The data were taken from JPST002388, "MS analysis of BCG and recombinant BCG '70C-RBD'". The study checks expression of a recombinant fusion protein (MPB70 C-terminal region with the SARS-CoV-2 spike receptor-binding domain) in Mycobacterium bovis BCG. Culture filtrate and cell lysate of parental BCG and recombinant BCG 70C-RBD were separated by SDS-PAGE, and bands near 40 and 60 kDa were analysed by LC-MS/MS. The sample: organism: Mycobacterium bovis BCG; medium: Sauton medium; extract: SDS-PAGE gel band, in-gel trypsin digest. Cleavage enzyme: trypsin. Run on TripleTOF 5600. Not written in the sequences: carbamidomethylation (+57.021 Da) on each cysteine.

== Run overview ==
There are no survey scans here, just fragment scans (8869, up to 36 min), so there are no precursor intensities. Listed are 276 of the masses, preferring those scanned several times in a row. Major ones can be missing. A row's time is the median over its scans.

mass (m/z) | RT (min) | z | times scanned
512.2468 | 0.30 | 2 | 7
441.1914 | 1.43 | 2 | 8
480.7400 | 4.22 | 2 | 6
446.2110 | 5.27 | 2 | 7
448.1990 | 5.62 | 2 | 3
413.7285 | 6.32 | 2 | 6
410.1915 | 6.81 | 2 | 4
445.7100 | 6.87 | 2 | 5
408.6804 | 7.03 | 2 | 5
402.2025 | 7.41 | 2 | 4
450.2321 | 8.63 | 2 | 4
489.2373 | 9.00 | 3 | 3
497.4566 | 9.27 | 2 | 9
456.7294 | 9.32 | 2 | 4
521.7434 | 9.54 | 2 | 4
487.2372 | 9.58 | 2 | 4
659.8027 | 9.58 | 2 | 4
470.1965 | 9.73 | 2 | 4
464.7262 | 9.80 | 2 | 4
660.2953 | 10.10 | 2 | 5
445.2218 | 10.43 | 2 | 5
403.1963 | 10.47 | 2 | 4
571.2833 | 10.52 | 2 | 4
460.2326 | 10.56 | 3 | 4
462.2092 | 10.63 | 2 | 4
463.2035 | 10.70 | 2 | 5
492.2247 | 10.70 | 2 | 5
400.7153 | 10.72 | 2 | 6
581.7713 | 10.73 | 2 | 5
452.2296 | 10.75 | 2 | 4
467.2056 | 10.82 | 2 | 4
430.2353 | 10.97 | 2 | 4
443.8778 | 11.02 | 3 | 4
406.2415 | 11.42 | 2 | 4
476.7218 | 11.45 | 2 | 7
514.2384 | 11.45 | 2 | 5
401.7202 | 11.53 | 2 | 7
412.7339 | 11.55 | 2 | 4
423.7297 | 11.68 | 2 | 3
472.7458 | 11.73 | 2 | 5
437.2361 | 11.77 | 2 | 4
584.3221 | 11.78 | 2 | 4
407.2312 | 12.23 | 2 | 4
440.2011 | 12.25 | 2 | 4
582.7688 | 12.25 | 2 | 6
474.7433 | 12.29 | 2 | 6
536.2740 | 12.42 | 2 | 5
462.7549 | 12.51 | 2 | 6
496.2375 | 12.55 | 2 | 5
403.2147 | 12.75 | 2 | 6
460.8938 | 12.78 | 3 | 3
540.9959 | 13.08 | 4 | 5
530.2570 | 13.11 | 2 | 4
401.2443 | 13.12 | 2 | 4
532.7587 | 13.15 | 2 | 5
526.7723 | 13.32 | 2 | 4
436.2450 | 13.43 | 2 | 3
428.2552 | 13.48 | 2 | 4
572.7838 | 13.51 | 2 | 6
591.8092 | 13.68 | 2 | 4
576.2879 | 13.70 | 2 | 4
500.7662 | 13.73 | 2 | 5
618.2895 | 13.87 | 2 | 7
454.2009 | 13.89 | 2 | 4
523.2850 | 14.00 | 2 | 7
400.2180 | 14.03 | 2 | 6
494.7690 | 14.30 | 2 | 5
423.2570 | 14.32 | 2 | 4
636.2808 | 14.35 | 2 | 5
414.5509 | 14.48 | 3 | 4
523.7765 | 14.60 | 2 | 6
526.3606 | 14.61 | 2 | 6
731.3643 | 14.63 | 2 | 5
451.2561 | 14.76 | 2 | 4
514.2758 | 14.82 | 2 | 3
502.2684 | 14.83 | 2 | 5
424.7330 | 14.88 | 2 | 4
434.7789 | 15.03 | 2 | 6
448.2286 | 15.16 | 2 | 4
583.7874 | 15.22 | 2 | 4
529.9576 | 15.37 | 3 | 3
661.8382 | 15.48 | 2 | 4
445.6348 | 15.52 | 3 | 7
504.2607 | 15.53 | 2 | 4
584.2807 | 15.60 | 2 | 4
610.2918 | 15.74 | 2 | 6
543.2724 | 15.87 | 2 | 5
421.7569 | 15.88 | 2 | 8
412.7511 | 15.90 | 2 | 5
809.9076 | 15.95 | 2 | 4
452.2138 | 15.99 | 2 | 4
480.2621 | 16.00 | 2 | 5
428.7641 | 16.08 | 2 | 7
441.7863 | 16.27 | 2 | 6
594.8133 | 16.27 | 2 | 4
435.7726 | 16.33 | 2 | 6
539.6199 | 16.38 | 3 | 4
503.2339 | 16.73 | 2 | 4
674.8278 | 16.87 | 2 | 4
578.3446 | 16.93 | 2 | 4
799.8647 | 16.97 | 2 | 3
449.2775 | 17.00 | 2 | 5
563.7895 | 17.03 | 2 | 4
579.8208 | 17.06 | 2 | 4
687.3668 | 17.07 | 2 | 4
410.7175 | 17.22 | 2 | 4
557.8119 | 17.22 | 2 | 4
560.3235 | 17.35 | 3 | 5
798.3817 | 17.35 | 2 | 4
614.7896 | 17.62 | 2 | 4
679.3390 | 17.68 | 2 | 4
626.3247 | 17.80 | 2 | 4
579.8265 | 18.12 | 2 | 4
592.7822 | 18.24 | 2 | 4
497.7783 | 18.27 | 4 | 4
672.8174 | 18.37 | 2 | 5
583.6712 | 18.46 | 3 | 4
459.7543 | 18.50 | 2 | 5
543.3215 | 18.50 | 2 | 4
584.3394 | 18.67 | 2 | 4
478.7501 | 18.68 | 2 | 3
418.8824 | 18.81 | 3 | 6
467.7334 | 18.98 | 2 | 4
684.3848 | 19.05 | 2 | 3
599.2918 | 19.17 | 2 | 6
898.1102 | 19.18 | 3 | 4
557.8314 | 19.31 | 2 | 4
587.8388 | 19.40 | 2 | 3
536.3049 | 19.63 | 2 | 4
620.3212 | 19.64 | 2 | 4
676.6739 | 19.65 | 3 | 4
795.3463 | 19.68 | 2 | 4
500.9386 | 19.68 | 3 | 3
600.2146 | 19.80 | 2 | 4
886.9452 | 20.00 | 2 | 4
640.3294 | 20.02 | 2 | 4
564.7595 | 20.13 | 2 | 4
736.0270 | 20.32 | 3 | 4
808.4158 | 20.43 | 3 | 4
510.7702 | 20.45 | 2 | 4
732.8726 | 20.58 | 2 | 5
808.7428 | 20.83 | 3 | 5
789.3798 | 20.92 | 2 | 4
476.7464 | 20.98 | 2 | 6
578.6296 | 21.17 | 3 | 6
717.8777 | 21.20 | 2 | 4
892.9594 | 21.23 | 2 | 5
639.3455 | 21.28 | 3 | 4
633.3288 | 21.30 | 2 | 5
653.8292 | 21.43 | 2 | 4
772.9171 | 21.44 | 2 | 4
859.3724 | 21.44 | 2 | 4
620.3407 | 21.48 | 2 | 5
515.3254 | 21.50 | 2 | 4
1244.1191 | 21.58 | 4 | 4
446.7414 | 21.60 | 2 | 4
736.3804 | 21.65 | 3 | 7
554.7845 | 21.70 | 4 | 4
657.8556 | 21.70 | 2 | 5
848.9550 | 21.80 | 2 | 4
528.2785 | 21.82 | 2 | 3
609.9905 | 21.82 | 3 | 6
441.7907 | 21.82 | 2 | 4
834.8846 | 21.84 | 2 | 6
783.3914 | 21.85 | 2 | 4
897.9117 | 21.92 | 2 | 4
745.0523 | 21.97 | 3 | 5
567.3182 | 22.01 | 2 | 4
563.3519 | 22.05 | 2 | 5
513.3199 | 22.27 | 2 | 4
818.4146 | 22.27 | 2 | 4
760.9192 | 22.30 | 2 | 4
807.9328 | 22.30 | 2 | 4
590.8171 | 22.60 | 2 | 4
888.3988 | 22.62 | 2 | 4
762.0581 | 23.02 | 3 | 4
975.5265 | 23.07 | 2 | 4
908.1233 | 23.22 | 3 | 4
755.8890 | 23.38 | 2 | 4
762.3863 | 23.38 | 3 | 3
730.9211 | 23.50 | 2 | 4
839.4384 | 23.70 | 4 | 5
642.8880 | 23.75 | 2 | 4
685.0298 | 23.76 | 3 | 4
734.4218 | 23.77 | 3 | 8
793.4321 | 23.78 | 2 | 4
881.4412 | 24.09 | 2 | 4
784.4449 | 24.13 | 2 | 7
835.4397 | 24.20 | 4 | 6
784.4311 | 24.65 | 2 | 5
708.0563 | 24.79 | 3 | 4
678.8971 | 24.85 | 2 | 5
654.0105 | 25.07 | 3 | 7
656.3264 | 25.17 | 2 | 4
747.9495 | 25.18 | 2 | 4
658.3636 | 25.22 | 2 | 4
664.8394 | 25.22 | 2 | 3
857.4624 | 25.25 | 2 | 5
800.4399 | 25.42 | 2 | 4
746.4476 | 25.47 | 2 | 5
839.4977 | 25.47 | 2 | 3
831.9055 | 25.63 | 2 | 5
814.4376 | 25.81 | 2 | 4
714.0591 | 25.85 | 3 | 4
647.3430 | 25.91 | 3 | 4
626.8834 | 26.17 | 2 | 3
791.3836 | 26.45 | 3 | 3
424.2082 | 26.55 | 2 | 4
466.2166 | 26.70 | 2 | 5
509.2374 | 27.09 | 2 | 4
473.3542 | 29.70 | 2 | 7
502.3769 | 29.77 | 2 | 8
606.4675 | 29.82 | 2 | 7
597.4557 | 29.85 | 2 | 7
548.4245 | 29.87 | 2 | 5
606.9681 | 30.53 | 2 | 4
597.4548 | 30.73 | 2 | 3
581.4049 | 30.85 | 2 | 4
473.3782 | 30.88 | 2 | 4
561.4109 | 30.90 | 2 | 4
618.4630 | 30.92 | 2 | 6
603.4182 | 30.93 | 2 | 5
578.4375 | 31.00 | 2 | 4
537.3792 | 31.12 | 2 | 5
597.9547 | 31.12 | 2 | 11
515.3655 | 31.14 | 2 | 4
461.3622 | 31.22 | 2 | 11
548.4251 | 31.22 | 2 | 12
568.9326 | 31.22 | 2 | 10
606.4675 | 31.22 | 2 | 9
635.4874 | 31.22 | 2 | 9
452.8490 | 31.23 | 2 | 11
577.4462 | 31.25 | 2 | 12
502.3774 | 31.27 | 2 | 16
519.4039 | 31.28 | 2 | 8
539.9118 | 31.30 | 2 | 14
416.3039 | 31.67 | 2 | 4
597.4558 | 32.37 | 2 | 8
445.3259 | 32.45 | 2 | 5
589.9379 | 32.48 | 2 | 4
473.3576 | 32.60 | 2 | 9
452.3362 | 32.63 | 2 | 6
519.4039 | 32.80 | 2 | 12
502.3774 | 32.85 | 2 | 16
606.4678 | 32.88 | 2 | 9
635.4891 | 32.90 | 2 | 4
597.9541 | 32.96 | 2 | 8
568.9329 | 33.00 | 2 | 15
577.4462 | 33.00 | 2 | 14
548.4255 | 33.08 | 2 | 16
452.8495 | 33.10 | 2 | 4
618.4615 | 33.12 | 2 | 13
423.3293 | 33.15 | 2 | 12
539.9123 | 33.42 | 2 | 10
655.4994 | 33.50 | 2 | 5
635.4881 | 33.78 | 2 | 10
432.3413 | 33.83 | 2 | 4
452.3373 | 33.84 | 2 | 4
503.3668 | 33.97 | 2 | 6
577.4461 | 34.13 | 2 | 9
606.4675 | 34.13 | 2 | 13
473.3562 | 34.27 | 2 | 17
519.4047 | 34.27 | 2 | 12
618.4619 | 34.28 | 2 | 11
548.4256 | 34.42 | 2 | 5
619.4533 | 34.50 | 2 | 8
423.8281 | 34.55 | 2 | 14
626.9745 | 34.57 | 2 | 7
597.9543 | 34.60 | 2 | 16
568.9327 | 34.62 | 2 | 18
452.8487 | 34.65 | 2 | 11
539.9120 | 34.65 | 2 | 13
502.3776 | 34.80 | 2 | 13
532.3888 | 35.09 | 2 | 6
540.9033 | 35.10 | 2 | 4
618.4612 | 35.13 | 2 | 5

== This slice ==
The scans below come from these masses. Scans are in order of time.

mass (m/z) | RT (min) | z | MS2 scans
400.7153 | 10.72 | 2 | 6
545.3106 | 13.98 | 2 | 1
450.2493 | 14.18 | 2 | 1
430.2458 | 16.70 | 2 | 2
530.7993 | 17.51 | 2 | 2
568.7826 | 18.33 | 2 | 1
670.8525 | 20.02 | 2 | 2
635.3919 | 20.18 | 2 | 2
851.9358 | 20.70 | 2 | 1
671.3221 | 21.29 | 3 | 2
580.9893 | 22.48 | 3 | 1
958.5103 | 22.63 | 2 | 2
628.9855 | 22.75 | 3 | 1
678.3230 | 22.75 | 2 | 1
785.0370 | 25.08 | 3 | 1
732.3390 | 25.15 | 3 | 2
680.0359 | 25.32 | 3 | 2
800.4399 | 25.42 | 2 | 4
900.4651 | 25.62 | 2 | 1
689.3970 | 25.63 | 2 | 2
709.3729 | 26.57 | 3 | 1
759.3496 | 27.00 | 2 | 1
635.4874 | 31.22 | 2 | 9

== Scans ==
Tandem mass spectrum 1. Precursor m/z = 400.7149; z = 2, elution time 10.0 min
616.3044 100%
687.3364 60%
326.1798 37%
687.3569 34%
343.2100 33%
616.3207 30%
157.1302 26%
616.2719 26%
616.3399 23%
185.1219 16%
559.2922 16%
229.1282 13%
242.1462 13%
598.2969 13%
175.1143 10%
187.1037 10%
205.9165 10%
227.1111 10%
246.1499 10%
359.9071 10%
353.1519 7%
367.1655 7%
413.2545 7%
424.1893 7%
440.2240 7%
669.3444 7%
Peak identities: 229.1282: y2-17, 242.1462: b3, 326.1798: y3-17, 343.2100: y3, 559.2922: y5, 598.2969: y6-18, 616.3044: y6, 669.3444: y7-18, 687.3364: y7
Candidate peptides:
#1 LAGSEPAR | very strong

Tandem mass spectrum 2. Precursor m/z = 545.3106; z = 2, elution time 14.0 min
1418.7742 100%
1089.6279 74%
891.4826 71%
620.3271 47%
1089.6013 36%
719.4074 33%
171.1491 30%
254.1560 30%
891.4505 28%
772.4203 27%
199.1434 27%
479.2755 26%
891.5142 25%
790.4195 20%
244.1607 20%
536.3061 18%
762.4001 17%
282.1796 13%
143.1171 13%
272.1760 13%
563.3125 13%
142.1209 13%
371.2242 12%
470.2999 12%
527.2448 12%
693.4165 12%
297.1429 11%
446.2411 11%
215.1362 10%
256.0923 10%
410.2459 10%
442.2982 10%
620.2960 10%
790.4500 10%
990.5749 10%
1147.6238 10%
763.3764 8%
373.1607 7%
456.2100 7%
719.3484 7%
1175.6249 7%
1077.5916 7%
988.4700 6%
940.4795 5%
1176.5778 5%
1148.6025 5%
Peak identities: 171.1491: a2, 199.1434: b2, 282.1796: b3-18, 371.2242: b4, 446.2411: y9^2, 470.2999: b5, 536.3061: parent-18^2, 563.3125: y5, 620.3271: y6, 719.4074: y7, 772.4203: y8-18, 790.4195: y8, 891.4826: y9
Candidate peptides:
#1 VVTAVGSEVTK | very strong

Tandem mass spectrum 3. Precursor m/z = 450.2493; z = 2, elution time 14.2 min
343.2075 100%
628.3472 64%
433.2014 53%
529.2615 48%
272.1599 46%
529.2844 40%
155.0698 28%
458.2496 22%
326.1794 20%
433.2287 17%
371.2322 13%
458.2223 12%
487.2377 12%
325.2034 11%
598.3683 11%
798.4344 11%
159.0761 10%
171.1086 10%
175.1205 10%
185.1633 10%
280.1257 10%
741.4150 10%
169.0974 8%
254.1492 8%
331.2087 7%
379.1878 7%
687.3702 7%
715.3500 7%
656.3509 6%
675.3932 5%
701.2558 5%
Peak identities: 159.0761: b2, 169.0974: int. PA, 175.1205: y1, 254.1492: b3-18, 272.1599: b3, 326.1794: y3-17, 343.2075: y3, 371.2322: b4, 628.3472: y6, 741.4150: y7, 798.4344: y8
Candidate peptides:
#1 TGLVADPAR | very strong

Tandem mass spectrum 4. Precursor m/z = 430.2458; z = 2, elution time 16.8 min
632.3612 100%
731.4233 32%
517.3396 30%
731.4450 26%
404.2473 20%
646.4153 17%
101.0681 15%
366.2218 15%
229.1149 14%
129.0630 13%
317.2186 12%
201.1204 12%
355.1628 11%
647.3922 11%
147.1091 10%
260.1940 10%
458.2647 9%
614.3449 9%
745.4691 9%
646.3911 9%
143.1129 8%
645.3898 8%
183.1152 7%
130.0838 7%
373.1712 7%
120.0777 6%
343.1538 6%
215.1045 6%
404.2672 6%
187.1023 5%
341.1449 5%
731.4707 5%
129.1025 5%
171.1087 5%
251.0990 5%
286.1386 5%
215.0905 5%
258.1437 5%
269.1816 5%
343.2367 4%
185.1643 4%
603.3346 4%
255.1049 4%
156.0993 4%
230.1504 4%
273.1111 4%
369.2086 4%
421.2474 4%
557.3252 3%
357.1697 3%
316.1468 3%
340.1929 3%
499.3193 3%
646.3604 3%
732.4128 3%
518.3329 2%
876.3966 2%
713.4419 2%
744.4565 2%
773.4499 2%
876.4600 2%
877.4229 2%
Peak identities: 129.1025: y1-18, 130.0838: y1-17, 215.1045: int. VD, 258.1437: int. LSG, 260.1940: y2, 286.1386: int. AVD, 317.2186: y3, 366.2218: y7^2, 373.1712: int. DLSG, 404.2473: y4, 421.2474: parent-18^2, 499.3193: y5-18, 517.3396: y5, 614.3449: y6-18, 632.3612: y6, 731.4233: y7
Candidate peptides:
#1 GAVDLSGIK | very strong

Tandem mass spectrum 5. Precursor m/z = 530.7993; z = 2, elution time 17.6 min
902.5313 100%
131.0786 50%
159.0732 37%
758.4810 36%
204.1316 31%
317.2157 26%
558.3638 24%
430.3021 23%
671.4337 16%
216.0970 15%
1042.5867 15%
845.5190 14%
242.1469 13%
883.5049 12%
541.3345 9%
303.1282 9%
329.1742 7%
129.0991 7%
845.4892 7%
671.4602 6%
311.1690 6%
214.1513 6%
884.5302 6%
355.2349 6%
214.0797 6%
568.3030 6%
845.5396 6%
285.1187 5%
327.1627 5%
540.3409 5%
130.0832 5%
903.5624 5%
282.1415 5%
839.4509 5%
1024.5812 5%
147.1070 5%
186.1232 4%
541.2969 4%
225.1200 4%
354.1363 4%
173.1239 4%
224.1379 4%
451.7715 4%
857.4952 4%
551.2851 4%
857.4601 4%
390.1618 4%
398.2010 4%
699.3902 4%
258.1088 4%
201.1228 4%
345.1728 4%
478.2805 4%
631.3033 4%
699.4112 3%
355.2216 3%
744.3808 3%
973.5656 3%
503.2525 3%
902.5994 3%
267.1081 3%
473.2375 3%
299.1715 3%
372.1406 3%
Peak identities: 186.1232: y2-18, 201.1228: int. SI, 204.1316: y2, 216.0970: b3, 285.1187: b4-18, 303.1282: b4, 317.2157: y3, 355.2349: int. IQL, 390.1618: b5, 430.3021: y4, 451.7715: y9^2, 478.2805: y10-18^2, 503.2525: b6, 541.3345: y5-17, 558.3638: y5, 631.3033: b7, 671.4337: y6, 744.3808: b8, 758.4810: y7, 839.4509: b9-18, 845.5190: y8, 857.4601: b9, 884.5302: y9-18, 902.5313: y9, 973.5656: y10
Candidate peptides:
#1 SAGSSIQLLGK | strong

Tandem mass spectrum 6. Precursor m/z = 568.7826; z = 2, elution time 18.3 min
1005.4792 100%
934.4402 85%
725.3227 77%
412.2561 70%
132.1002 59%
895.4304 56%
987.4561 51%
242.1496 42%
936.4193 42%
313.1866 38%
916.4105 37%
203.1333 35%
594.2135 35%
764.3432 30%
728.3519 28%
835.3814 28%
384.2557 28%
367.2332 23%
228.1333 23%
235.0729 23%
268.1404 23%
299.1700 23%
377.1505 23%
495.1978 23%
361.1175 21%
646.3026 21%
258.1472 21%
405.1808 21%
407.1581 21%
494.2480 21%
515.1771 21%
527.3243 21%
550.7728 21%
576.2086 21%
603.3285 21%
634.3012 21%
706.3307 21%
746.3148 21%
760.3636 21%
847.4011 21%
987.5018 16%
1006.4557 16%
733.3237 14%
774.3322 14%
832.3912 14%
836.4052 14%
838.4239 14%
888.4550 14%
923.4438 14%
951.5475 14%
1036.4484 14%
Peak identities: no assignments
Candidate peptides: none found

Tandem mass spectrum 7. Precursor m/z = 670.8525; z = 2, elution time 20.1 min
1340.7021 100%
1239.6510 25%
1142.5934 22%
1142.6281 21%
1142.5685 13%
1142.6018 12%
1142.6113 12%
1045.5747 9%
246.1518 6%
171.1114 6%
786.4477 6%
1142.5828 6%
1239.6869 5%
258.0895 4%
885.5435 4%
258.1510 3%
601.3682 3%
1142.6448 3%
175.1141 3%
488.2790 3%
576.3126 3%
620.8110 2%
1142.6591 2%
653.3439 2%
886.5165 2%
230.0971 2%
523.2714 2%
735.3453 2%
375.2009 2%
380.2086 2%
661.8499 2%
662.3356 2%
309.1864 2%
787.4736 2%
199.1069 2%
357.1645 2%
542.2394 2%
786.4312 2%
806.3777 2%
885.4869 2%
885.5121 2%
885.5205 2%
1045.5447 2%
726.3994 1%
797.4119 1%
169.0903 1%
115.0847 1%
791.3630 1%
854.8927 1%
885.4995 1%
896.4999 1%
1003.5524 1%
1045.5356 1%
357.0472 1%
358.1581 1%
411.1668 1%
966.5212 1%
Peak identities: 171.1114: a2, 199.1069: b2, 246.1518: y2, 375.2009: y3, 488.2790: y4, 523.2714: y9^2, 542.2394: int. PCVNA, 601.3682: y5, 661.8499: parent-18^2, 662.3356: parent-17^2, 786.4477: y7, 885.5121: y8, 966.5212: b9, 1045.5447: y9, 1142.6018: y10, 1239.6510: y11, 1340.7021: parent
Candidate peptides:
#1 TPPCVNALIEAR | very strong

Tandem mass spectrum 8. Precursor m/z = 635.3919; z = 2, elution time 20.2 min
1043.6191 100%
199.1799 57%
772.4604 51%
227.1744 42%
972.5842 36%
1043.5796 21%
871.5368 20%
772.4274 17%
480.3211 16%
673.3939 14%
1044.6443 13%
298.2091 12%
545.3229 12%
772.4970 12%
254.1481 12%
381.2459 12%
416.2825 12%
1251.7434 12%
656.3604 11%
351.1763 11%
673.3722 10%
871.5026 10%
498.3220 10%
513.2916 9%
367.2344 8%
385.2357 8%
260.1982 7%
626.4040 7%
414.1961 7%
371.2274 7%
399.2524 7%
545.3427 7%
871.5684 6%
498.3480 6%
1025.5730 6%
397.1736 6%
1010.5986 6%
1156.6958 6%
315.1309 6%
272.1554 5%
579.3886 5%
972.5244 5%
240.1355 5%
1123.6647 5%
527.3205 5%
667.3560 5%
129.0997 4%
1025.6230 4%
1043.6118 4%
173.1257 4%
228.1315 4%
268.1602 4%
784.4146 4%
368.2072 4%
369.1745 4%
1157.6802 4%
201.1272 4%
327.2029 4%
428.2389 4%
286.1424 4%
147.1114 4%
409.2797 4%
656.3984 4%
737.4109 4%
Peak identities: 147.1114: y1, 199.1799: a2, 227.1744: b2, 260.1982: y2, 298.2091: b3, 315.1309: int. QEG, 327.2029: int. VVQ, 371.2274: int. ATVV, 381.2459: b4-18, 399.2524: b4, 414.1961: int. VQEG, 416.2825: y4, 480.3211: b5-18, 498.3220: b5, 527.3205: y5-18, 545.3229: y5, 579.3886: b6-18, 656.3604: y6-17, 673.3939: y6, 772.4604: y7, 871.5368: y8, 972.5842: y9, 1010.5986: b10, 1043.6118: y10, 1123.6647: b11, 1156.6958: y11
Candidate peptides:
#1 LIATVVQEGVLK | very strong

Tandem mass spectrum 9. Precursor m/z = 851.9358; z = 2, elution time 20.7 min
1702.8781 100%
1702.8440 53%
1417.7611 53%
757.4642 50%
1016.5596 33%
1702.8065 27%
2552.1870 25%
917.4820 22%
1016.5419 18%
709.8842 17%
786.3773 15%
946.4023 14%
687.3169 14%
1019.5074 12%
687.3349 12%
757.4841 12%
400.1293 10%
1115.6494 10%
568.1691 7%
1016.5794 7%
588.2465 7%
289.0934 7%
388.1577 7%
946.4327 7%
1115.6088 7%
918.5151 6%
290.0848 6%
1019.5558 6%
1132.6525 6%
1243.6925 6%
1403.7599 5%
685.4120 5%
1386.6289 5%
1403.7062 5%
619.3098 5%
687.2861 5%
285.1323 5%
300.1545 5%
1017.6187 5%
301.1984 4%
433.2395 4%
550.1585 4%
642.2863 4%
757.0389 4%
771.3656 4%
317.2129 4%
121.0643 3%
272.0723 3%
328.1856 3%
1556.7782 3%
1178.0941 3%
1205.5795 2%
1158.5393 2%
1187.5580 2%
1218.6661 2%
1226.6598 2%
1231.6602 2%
Peak identities: 300.1545: b3, 317.2129: y3, 588.2465: b5, 687.3169: b6, 757.4642: y7, 786.3773: b7, 917.4820: y8, 946.4023: b8, 1016.5596: y9, 1115.6088: y10, 1226.6598: y11-17, 1243.6925: y11, 1386.6289: b12, 1403.7062: y12, 1556.7782: b14
Candidate peptides:
#1 AVECQVVCPPFVAVK | very strong

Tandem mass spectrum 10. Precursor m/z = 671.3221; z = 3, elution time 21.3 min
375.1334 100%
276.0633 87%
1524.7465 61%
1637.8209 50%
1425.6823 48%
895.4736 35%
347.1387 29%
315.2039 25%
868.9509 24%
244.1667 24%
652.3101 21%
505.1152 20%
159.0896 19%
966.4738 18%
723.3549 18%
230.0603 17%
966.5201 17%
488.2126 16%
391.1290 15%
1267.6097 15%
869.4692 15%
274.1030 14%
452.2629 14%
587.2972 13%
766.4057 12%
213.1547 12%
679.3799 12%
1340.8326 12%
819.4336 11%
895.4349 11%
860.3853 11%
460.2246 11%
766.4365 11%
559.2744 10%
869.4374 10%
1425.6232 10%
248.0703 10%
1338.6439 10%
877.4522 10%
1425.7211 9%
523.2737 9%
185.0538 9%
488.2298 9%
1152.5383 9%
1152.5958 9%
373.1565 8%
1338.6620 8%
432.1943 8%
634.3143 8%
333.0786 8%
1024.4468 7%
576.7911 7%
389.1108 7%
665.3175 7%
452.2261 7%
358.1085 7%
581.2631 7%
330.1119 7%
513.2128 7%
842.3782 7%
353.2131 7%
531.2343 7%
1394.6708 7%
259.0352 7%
Peak identities: 159.0896: imm W, 244.1667: y2, 248.0703: a2, 274.1030: int. SAD, 276.0633: b2, 315.2039: y3, 347.1387: a3, 375.1334: b3, 452.2261: int. SNLH, 452.2629: y4, 460.2246: a4, 488.2126: b4, 576.7911: y10^2, 587.2972: b5, 634.3143: y11^2, 665.3175: parent-18^3, 679.3799: y6, 766.4057: y7, 819.4336: y15^2, 842.3782: b8-18, 860.3853: b8, 868.9509: y16^2, 877.4522: y8-18, 895.4736: y8, 1152.5958: y10, 1267.6097: y11, 1338.6439: y12, 1425.6823: y13, 1524.7465: y14, 1637.8209: y15
Candidate peptides:
#1 CDVLVSADWAESNLHAPK | very strong

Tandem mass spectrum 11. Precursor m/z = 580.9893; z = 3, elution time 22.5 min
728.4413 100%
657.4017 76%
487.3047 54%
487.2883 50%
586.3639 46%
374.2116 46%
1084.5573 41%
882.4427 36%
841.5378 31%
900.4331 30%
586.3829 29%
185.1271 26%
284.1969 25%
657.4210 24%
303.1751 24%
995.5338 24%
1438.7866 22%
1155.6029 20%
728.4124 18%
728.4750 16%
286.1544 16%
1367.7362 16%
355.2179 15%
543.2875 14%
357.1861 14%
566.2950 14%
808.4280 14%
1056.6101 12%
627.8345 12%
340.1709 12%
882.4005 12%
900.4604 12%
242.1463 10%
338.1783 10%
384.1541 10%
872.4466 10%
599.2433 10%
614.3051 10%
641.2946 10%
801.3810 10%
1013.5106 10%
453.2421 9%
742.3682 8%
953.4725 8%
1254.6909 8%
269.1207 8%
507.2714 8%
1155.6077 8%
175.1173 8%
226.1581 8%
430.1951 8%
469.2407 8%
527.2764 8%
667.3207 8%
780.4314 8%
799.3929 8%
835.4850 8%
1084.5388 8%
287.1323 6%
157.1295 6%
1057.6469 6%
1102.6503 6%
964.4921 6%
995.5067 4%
Peak identities: 175.1173: y1, 185.1271: b2, 242.1463: int. AVA, 284.1969: b3, 286.1544: y2-17, 287.1323: int. AGGT, 303.1751: y2, 357.1861: y3-17, 374.2116: y3, 487.3047: y4, 527.2764: b6, 586.3639: y5, 614.3051: b7, 657.4017: y6, 728.4413: y7, 742.3682: b9, 799.3929: b10, 841.5378: y8, 872.4466: a11, 882.4427: b11-18, 900.4331: b11, 995.5067: b12-18, 1013.5106: b12, 1056.6101: y11, 1084.5573: b13, 1155.6029: b14, 1254.6909: b15, 1367.7362: b16, 1438.7866: b17
Candidate peptides:
#1 IAVAGDSAGGTIAAVIAQR | very strong

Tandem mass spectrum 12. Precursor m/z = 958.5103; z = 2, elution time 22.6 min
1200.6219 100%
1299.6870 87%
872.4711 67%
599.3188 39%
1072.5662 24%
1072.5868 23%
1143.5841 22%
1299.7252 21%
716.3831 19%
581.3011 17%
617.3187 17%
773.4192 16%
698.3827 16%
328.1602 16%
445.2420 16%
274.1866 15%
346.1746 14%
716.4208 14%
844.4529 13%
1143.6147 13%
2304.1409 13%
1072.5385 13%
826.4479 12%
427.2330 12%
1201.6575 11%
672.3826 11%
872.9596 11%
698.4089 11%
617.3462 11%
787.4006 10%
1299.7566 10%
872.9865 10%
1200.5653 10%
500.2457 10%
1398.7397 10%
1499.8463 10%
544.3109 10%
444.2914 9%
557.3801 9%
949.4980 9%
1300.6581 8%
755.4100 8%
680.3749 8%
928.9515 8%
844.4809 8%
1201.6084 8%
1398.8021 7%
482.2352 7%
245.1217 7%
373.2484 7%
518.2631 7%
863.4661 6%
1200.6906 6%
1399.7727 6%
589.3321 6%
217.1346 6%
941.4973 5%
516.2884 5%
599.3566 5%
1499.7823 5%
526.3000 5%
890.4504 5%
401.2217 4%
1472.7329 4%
Peak identities: 274.1866: y2, 346.1746: int. PFT, 373.2484: y3, 444.2914: y4, 445.2420: int. PFTV, 500.2457: b5-18, 518.2631: b5, 544.3109: int. PFTVV, 557.3801: y5, 589.3321: a6, 599.3188: b6-18, 617.3187: b6, 698.3827: b7-18, 755.4100: b8-18, 773.4192: b8, 826.4479: b9-18, 844.4529: b9, 863.4661: y17-18^2, 872.4711: y17^2, 949.4980: parent-18^2, 1072.5662: y10, 1143.6147: y11, 1200.6219: y12, 1299.6870: y13, 1398.7397: y14, 1472.7329: b15, 1499.7823: y15
Candidate peptides:
#1 TAPFTVVGADPTSDIAVVR | very strong

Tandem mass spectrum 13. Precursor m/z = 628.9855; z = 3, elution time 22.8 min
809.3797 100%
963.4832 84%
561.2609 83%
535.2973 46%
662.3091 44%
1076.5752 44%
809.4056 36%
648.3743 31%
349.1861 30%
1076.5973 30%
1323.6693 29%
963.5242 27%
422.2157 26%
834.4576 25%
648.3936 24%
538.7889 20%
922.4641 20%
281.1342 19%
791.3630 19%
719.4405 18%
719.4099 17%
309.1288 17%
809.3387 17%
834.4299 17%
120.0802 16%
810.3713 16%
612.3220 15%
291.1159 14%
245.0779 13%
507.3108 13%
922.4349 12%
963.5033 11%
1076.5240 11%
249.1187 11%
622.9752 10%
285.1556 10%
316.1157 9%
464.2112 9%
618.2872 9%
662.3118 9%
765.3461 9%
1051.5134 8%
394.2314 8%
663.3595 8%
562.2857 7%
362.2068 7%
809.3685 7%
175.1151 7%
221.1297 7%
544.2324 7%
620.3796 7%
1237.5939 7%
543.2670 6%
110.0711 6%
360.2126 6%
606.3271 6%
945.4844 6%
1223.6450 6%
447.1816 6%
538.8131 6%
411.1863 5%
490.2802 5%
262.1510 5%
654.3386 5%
Peak identities: 110.0711: imm H, 120.0802: imm F, 245.0779: int. DE, 262.1510: y2, 281.1342: y5^2, 285.1556: int. GNL, 291.1159: b3-18, 309.1288: b3, 316.1157: int. ADE, 349.1861: y3, 360.2126: b7^2, 362.2068: int. IFT, 422.2157: b4, 447.1816: y4-17, 464.2112: y4, 535.2973: b5, 538.7889: b10^2, 544.2324: y5-17, 561.2609: y5, 612.3220: b11^2, 622.9752: parent-18^3, 648.3743: b6, 654.3386: b12-17^2, 662.3091: y6, 719.4099: b7, 791.3630: y7-18, 809.3797: y7, 834.4576: b8, 922.4641: y8, 945.4844: b9-18, 963.4832: b9, 1051.5134: y9, 1076.5752: b10, 1223.6450: b11, 1237.5939: y11
Candidate peptides:
#1 HGNLLLADEIFTPDSSR | very strong

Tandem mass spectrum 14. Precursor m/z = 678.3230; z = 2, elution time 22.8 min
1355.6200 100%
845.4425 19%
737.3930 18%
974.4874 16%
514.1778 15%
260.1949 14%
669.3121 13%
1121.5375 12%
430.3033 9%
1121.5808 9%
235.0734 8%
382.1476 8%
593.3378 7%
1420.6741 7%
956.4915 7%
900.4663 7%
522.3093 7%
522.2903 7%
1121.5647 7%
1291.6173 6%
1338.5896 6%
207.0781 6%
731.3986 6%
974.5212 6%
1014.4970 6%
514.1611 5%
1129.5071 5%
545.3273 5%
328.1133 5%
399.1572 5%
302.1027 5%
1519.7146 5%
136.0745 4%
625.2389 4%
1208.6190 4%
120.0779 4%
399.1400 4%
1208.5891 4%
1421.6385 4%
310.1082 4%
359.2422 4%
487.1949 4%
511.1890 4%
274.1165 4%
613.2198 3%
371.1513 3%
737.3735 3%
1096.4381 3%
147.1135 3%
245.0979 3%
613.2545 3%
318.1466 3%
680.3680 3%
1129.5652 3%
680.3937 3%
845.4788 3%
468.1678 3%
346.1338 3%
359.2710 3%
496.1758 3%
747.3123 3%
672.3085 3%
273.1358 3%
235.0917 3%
Peak identities: 120.0779: imm F, 147.1135: y1, 207.0781: a2, 235.0734: b2, 260.1949: y2, 318.1466: b3-64, 359.2710: y3, 382.1476: b3, 430.3033: y4, 487.1949: int. NWDA, 511.1890: b4, 545.3273: y5, 625.2389: b5, 669.3121: parent-18^2, 731.3986: y6, 747.3123: b6-64, 845.4425: y7, 956.4915: y8-18, 974.4874: y8, 1096.4381: b9, 1121.5647: y9, 1208.5891: y10, 1355.6200: parent
Candidate peptides:
#1 M(+15.99)SFENWDAVLK | strong

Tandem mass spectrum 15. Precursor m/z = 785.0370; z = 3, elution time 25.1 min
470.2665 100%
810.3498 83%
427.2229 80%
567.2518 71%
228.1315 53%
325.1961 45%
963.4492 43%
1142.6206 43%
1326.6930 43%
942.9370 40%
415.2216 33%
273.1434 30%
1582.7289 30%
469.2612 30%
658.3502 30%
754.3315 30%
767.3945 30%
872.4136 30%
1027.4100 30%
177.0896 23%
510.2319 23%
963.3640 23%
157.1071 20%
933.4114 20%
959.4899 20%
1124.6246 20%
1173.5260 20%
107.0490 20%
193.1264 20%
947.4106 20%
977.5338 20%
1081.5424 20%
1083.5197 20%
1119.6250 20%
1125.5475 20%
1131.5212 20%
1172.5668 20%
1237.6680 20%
Peak identities: 157.1071: y1-18, 228.1315: b2, 470.2665: b4, 510.2319: y4, 567.2518: y5, 754.3315: b7-17, 810.3498: y7, 872.4136: b8, 933.4114: y17-18^2, 1027.4100: y9, 1081.5424: b10-17, 1326.6930: b12, 1582.7289: y14
Candidate peptides:
#1 LNLEPGM(+15.99)TLLDIGCGWGSTM(+15.99)R | strong

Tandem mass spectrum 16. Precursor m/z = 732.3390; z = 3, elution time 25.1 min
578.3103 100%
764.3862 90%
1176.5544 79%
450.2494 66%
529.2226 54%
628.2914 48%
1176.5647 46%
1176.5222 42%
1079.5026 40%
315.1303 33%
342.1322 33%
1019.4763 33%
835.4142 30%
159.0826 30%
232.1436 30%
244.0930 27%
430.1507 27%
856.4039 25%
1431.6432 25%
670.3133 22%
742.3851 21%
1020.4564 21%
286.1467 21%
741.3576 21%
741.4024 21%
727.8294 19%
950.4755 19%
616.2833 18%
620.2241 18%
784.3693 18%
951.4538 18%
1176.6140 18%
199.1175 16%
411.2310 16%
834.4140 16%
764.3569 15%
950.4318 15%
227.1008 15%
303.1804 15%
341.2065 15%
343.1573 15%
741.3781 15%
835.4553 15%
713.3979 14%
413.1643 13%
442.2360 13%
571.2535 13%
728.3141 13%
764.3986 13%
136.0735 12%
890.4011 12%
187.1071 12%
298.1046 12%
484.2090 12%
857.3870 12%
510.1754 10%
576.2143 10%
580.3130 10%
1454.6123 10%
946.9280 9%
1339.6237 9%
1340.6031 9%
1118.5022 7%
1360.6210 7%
Peak identities: 136.0735: imm Y, 232.1436: y2, 244.0930: b3, 286.1467: y3-17, 303.1804: y3, 315.1303: b4, 342.1322: int. PED, 430.1507: b5, 450.2494: y4, 529.2226: b6, 578.3103: y5, 628.2914: b7, 670.3133: y11^2, 727.8294: y12^2, 741.3781: b8, 764.3862: y6, 784.3693: y13^2, 835.4142: y7, 856.4039: b9, 950.4318: y8, 1019.4763: b10, 1079.5026: y9, 1176.5544: y10, 1339.6237: y11, 1360.6210: b13, 1431.6432: b14, 1454.6123: y12
Candidate peptides:
#1 DAGADVVLDYPEDAWQFAGR | very strong

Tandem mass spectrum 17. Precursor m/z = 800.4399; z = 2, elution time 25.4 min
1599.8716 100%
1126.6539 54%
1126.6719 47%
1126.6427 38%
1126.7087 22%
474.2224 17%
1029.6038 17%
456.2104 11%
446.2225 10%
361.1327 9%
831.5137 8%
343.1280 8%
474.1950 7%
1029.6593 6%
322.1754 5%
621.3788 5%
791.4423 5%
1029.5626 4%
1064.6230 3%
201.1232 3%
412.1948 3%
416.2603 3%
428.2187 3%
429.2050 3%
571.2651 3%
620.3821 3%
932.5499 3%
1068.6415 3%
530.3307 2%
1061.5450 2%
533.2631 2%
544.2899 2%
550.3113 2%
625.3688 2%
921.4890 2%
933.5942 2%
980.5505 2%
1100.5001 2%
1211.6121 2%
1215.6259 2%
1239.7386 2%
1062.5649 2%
Peak identities: no assignments
Candidate peptides: no confident match

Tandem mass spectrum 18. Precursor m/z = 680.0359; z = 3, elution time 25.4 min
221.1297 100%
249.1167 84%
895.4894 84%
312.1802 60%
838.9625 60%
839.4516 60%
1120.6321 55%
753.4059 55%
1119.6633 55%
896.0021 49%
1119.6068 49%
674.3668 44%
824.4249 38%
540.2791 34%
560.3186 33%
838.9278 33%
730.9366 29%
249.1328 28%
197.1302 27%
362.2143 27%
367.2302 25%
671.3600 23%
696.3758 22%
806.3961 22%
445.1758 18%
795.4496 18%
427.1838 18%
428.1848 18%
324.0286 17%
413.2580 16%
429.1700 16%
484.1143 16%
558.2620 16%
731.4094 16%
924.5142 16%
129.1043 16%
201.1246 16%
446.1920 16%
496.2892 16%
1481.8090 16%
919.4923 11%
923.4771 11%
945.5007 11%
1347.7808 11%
Peak identities: 197.1302: int. PV, 201.1246: int. IS, 221.1297: a2, 312.1802: y2, 362.2143: b3, 540.2791: y4, 560.3186: y11^2, 674.3668: y13^2, 696.3758: y6, 753.4059: y7, 795.4496: y15^2, 806.3961: b7, 824.4249: y8, 838.9625: y16^2, 895.4894: y17^2, 919.4923: b8, 923.4771: b18-18^2, 1119.6068: y11
Candidate peptides:
#1 TFISELDIPVVAGGVLDHR | very strong

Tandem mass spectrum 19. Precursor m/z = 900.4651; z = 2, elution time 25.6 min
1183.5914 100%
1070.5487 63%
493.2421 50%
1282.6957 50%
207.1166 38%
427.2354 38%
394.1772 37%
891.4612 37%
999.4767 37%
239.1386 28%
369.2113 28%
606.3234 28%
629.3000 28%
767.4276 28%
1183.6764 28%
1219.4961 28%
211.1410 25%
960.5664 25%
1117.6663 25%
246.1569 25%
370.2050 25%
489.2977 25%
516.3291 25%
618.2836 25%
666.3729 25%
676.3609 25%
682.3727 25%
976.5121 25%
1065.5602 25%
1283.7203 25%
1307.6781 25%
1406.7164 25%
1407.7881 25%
Peak identities: 394.1772: y3, 493.2421: y4, 606.3234: y5, 891.4612: parent-18^2, 999.4767: y8, 1065.5602: b10, 1183.5914: y10, 1307.6781: b12
Candidate peptides:
#1 GSYPIVLATYEIVCSK | strong

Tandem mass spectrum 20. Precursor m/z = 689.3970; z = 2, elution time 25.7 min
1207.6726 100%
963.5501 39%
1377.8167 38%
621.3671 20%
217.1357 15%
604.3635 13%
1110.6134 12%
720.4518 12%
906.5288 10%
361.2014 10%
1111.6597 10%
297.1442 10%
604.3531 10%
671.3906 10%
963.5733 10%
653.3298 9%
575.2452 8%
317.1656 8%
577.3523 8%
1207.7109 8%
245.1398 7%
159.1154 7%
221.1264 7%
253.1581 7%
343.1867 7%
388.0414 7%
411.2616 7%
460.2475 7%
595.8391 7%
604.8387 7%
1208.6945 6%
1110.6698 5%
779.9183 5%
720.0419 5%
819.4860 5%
Peak identities: 595.8391: y11-17^2, 604.3531: y11^2, 621.3671: y5, 720.4518: y6, 906.5288: y8, 963.5733: y9, 1110.6134: y10, 1207.6726: y11
Candidate peptides:
#1 GIPFGSVVTFVVR | very strong

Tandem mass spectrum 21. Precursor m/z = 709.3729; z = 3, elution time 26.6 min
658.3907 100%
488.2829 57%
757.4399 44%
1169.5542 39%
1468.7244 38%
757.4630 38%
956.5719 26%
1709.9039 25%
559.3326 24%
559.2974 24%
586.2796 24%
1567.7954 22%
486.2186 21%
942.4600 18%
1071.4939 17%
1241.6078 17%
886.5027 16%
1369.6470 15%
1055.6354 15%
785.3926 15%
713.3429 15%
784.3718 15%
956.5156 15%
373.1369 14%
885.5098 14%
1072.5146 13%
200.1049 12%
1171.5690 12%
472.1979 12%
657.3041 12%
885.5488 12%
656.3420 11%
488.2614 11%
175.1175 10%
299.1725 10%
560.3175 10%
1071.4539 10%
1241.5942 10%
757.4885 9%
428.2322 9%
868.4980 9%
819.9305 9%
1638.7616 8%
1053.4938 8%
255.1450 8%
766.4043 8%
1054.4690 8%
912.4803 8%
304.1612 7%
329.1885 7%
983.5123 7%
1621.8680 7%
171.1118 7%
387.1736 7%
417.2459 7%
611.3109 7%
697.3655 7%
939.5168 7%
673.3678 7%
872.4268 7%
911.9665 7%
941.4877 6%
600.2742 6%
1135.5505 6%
Peak identities: 171.1118: int. VA, 175.1175: y1, 200.1049: int. QA, 299.1725: int. VQA, 304.1612: y2, 373.1369: int. DEQ, 417.2459: y3, 486.2186: b4, 488.2829: y4, 658.3907: y6, 713.3429: b6, 757.4630: y7, 784.3718: b7, 868.4980: y8-17, 885.5098: y8, 939.5168: y9-17, 942.4600: b9, 1053.4938: b10-18, 1054.4690: b10-17, 1055.6354: y10, 1071.4939: b10, 1241.5942: b12, 1369.6470: b13, 1468.7244: b14, 1567.7954: b15, 1709.9039: b17
Candidate peptides:
#1 IDEQVQASAEVAQVVAALER | very strong

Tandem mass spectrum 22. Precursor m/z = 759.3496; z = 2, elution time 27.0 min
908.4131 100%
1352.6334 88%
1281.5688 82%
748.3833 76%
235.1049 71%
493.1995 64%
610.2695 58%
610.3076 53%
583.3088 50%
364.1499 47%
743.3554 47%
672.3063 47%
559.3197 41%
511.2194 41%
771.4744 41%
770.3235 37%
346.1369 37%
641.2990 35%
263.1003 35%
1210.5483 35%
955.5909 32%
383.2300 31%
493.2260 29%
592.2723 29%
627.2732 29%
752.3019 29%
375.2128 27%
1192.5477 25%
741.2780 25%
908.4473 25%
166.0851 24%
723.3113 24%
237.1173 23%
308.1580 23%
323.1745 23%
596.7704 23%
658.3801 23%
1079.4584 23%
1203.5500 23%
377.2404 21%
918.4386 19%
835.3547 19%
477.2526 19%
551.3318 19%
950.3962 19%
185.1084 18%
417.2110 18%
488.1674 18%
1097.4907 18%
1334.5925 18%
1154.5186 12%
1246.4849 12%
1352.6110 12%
Peak identities: 166.0851: y1, 235.1049: a2, 237.1173: y2, 263.1003: b2, 308.1580: y3, 346.1369: b3-18, 364.1499: b3, 493.1995: b4-18, 511.2194: b4, 583.3088: int. PTEIAA, 592.2723: b5-18, 748.3833: y7, 752.3019: b6-18, 770.3235: b6, 908.4131: y8, 950.3962: b8-18, 1079.4584: b9-18, 1192.5477: b10-18, 1210.5483: b10, 1281.5688: b11, 1334.5925: b12-18, 1352.6110: b12
Candidate peptides:
#1 DFTFVCPTEIAAF | very strong

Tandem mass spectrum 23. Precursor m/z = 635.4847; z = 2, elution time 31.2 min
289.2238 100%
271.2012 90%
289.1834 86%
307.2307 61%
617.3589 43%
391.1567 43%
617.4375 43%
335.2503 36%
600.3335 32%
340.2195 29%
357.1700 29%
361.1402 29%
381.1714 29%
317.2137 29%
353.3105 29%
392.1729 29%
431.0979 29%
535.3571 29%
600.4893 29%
Peak identities: no assignments
Candidate peptides: no confident match

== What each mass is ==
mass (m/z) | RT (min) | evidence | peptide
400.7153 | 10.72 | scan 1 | LAGSEPAR
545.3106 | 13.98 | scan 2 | VVTAVGSEVTK
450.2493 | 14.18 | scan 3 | TGLVADPAR
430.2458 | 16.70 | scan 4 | GAVDLSGIK
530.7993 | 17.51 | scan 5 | SAGSSIQLLGK
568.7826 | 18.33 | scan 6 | unassigned
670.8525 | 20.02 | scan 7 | TPPCVNALIEAR
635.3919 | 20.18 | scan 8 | LIATVVQEGVLK
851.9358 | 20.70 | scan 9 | AVECQVVCPPFVAVK
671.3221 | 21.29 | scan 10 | CDVLVSADWAESNLHAPK
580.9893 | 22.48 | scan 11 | IAVAGDSAGGTIAAVIAQR
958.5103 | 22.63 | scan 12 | TAPFTVVGADPTSDIAVVR
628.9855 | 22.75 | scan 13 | HGNLLLADEIFTPDSSR
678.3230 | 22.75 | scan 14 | M(+15.99)SFENWDAVLK
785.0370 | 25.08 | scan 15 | LNLEPGM(+15.99)TLLDIGCGWGSTM(+15.99)R
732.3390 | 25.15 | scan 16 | DAGADVVLDYPEDAWQFAGR
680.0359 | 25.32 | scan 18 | TFISELDIPVVAGGVLDHR
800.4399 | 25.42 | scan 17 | unassigned
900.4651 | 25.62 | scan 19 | GSYPIVLATYEIVCSK
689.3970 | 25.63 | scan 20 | GIPFGSVVTFVVR
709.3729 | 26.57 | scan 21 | IDEQVQASAEVAQVVAALER
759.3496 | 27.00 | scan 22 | DFTFVCPTEIAAF
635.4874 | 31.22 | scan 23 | unassigned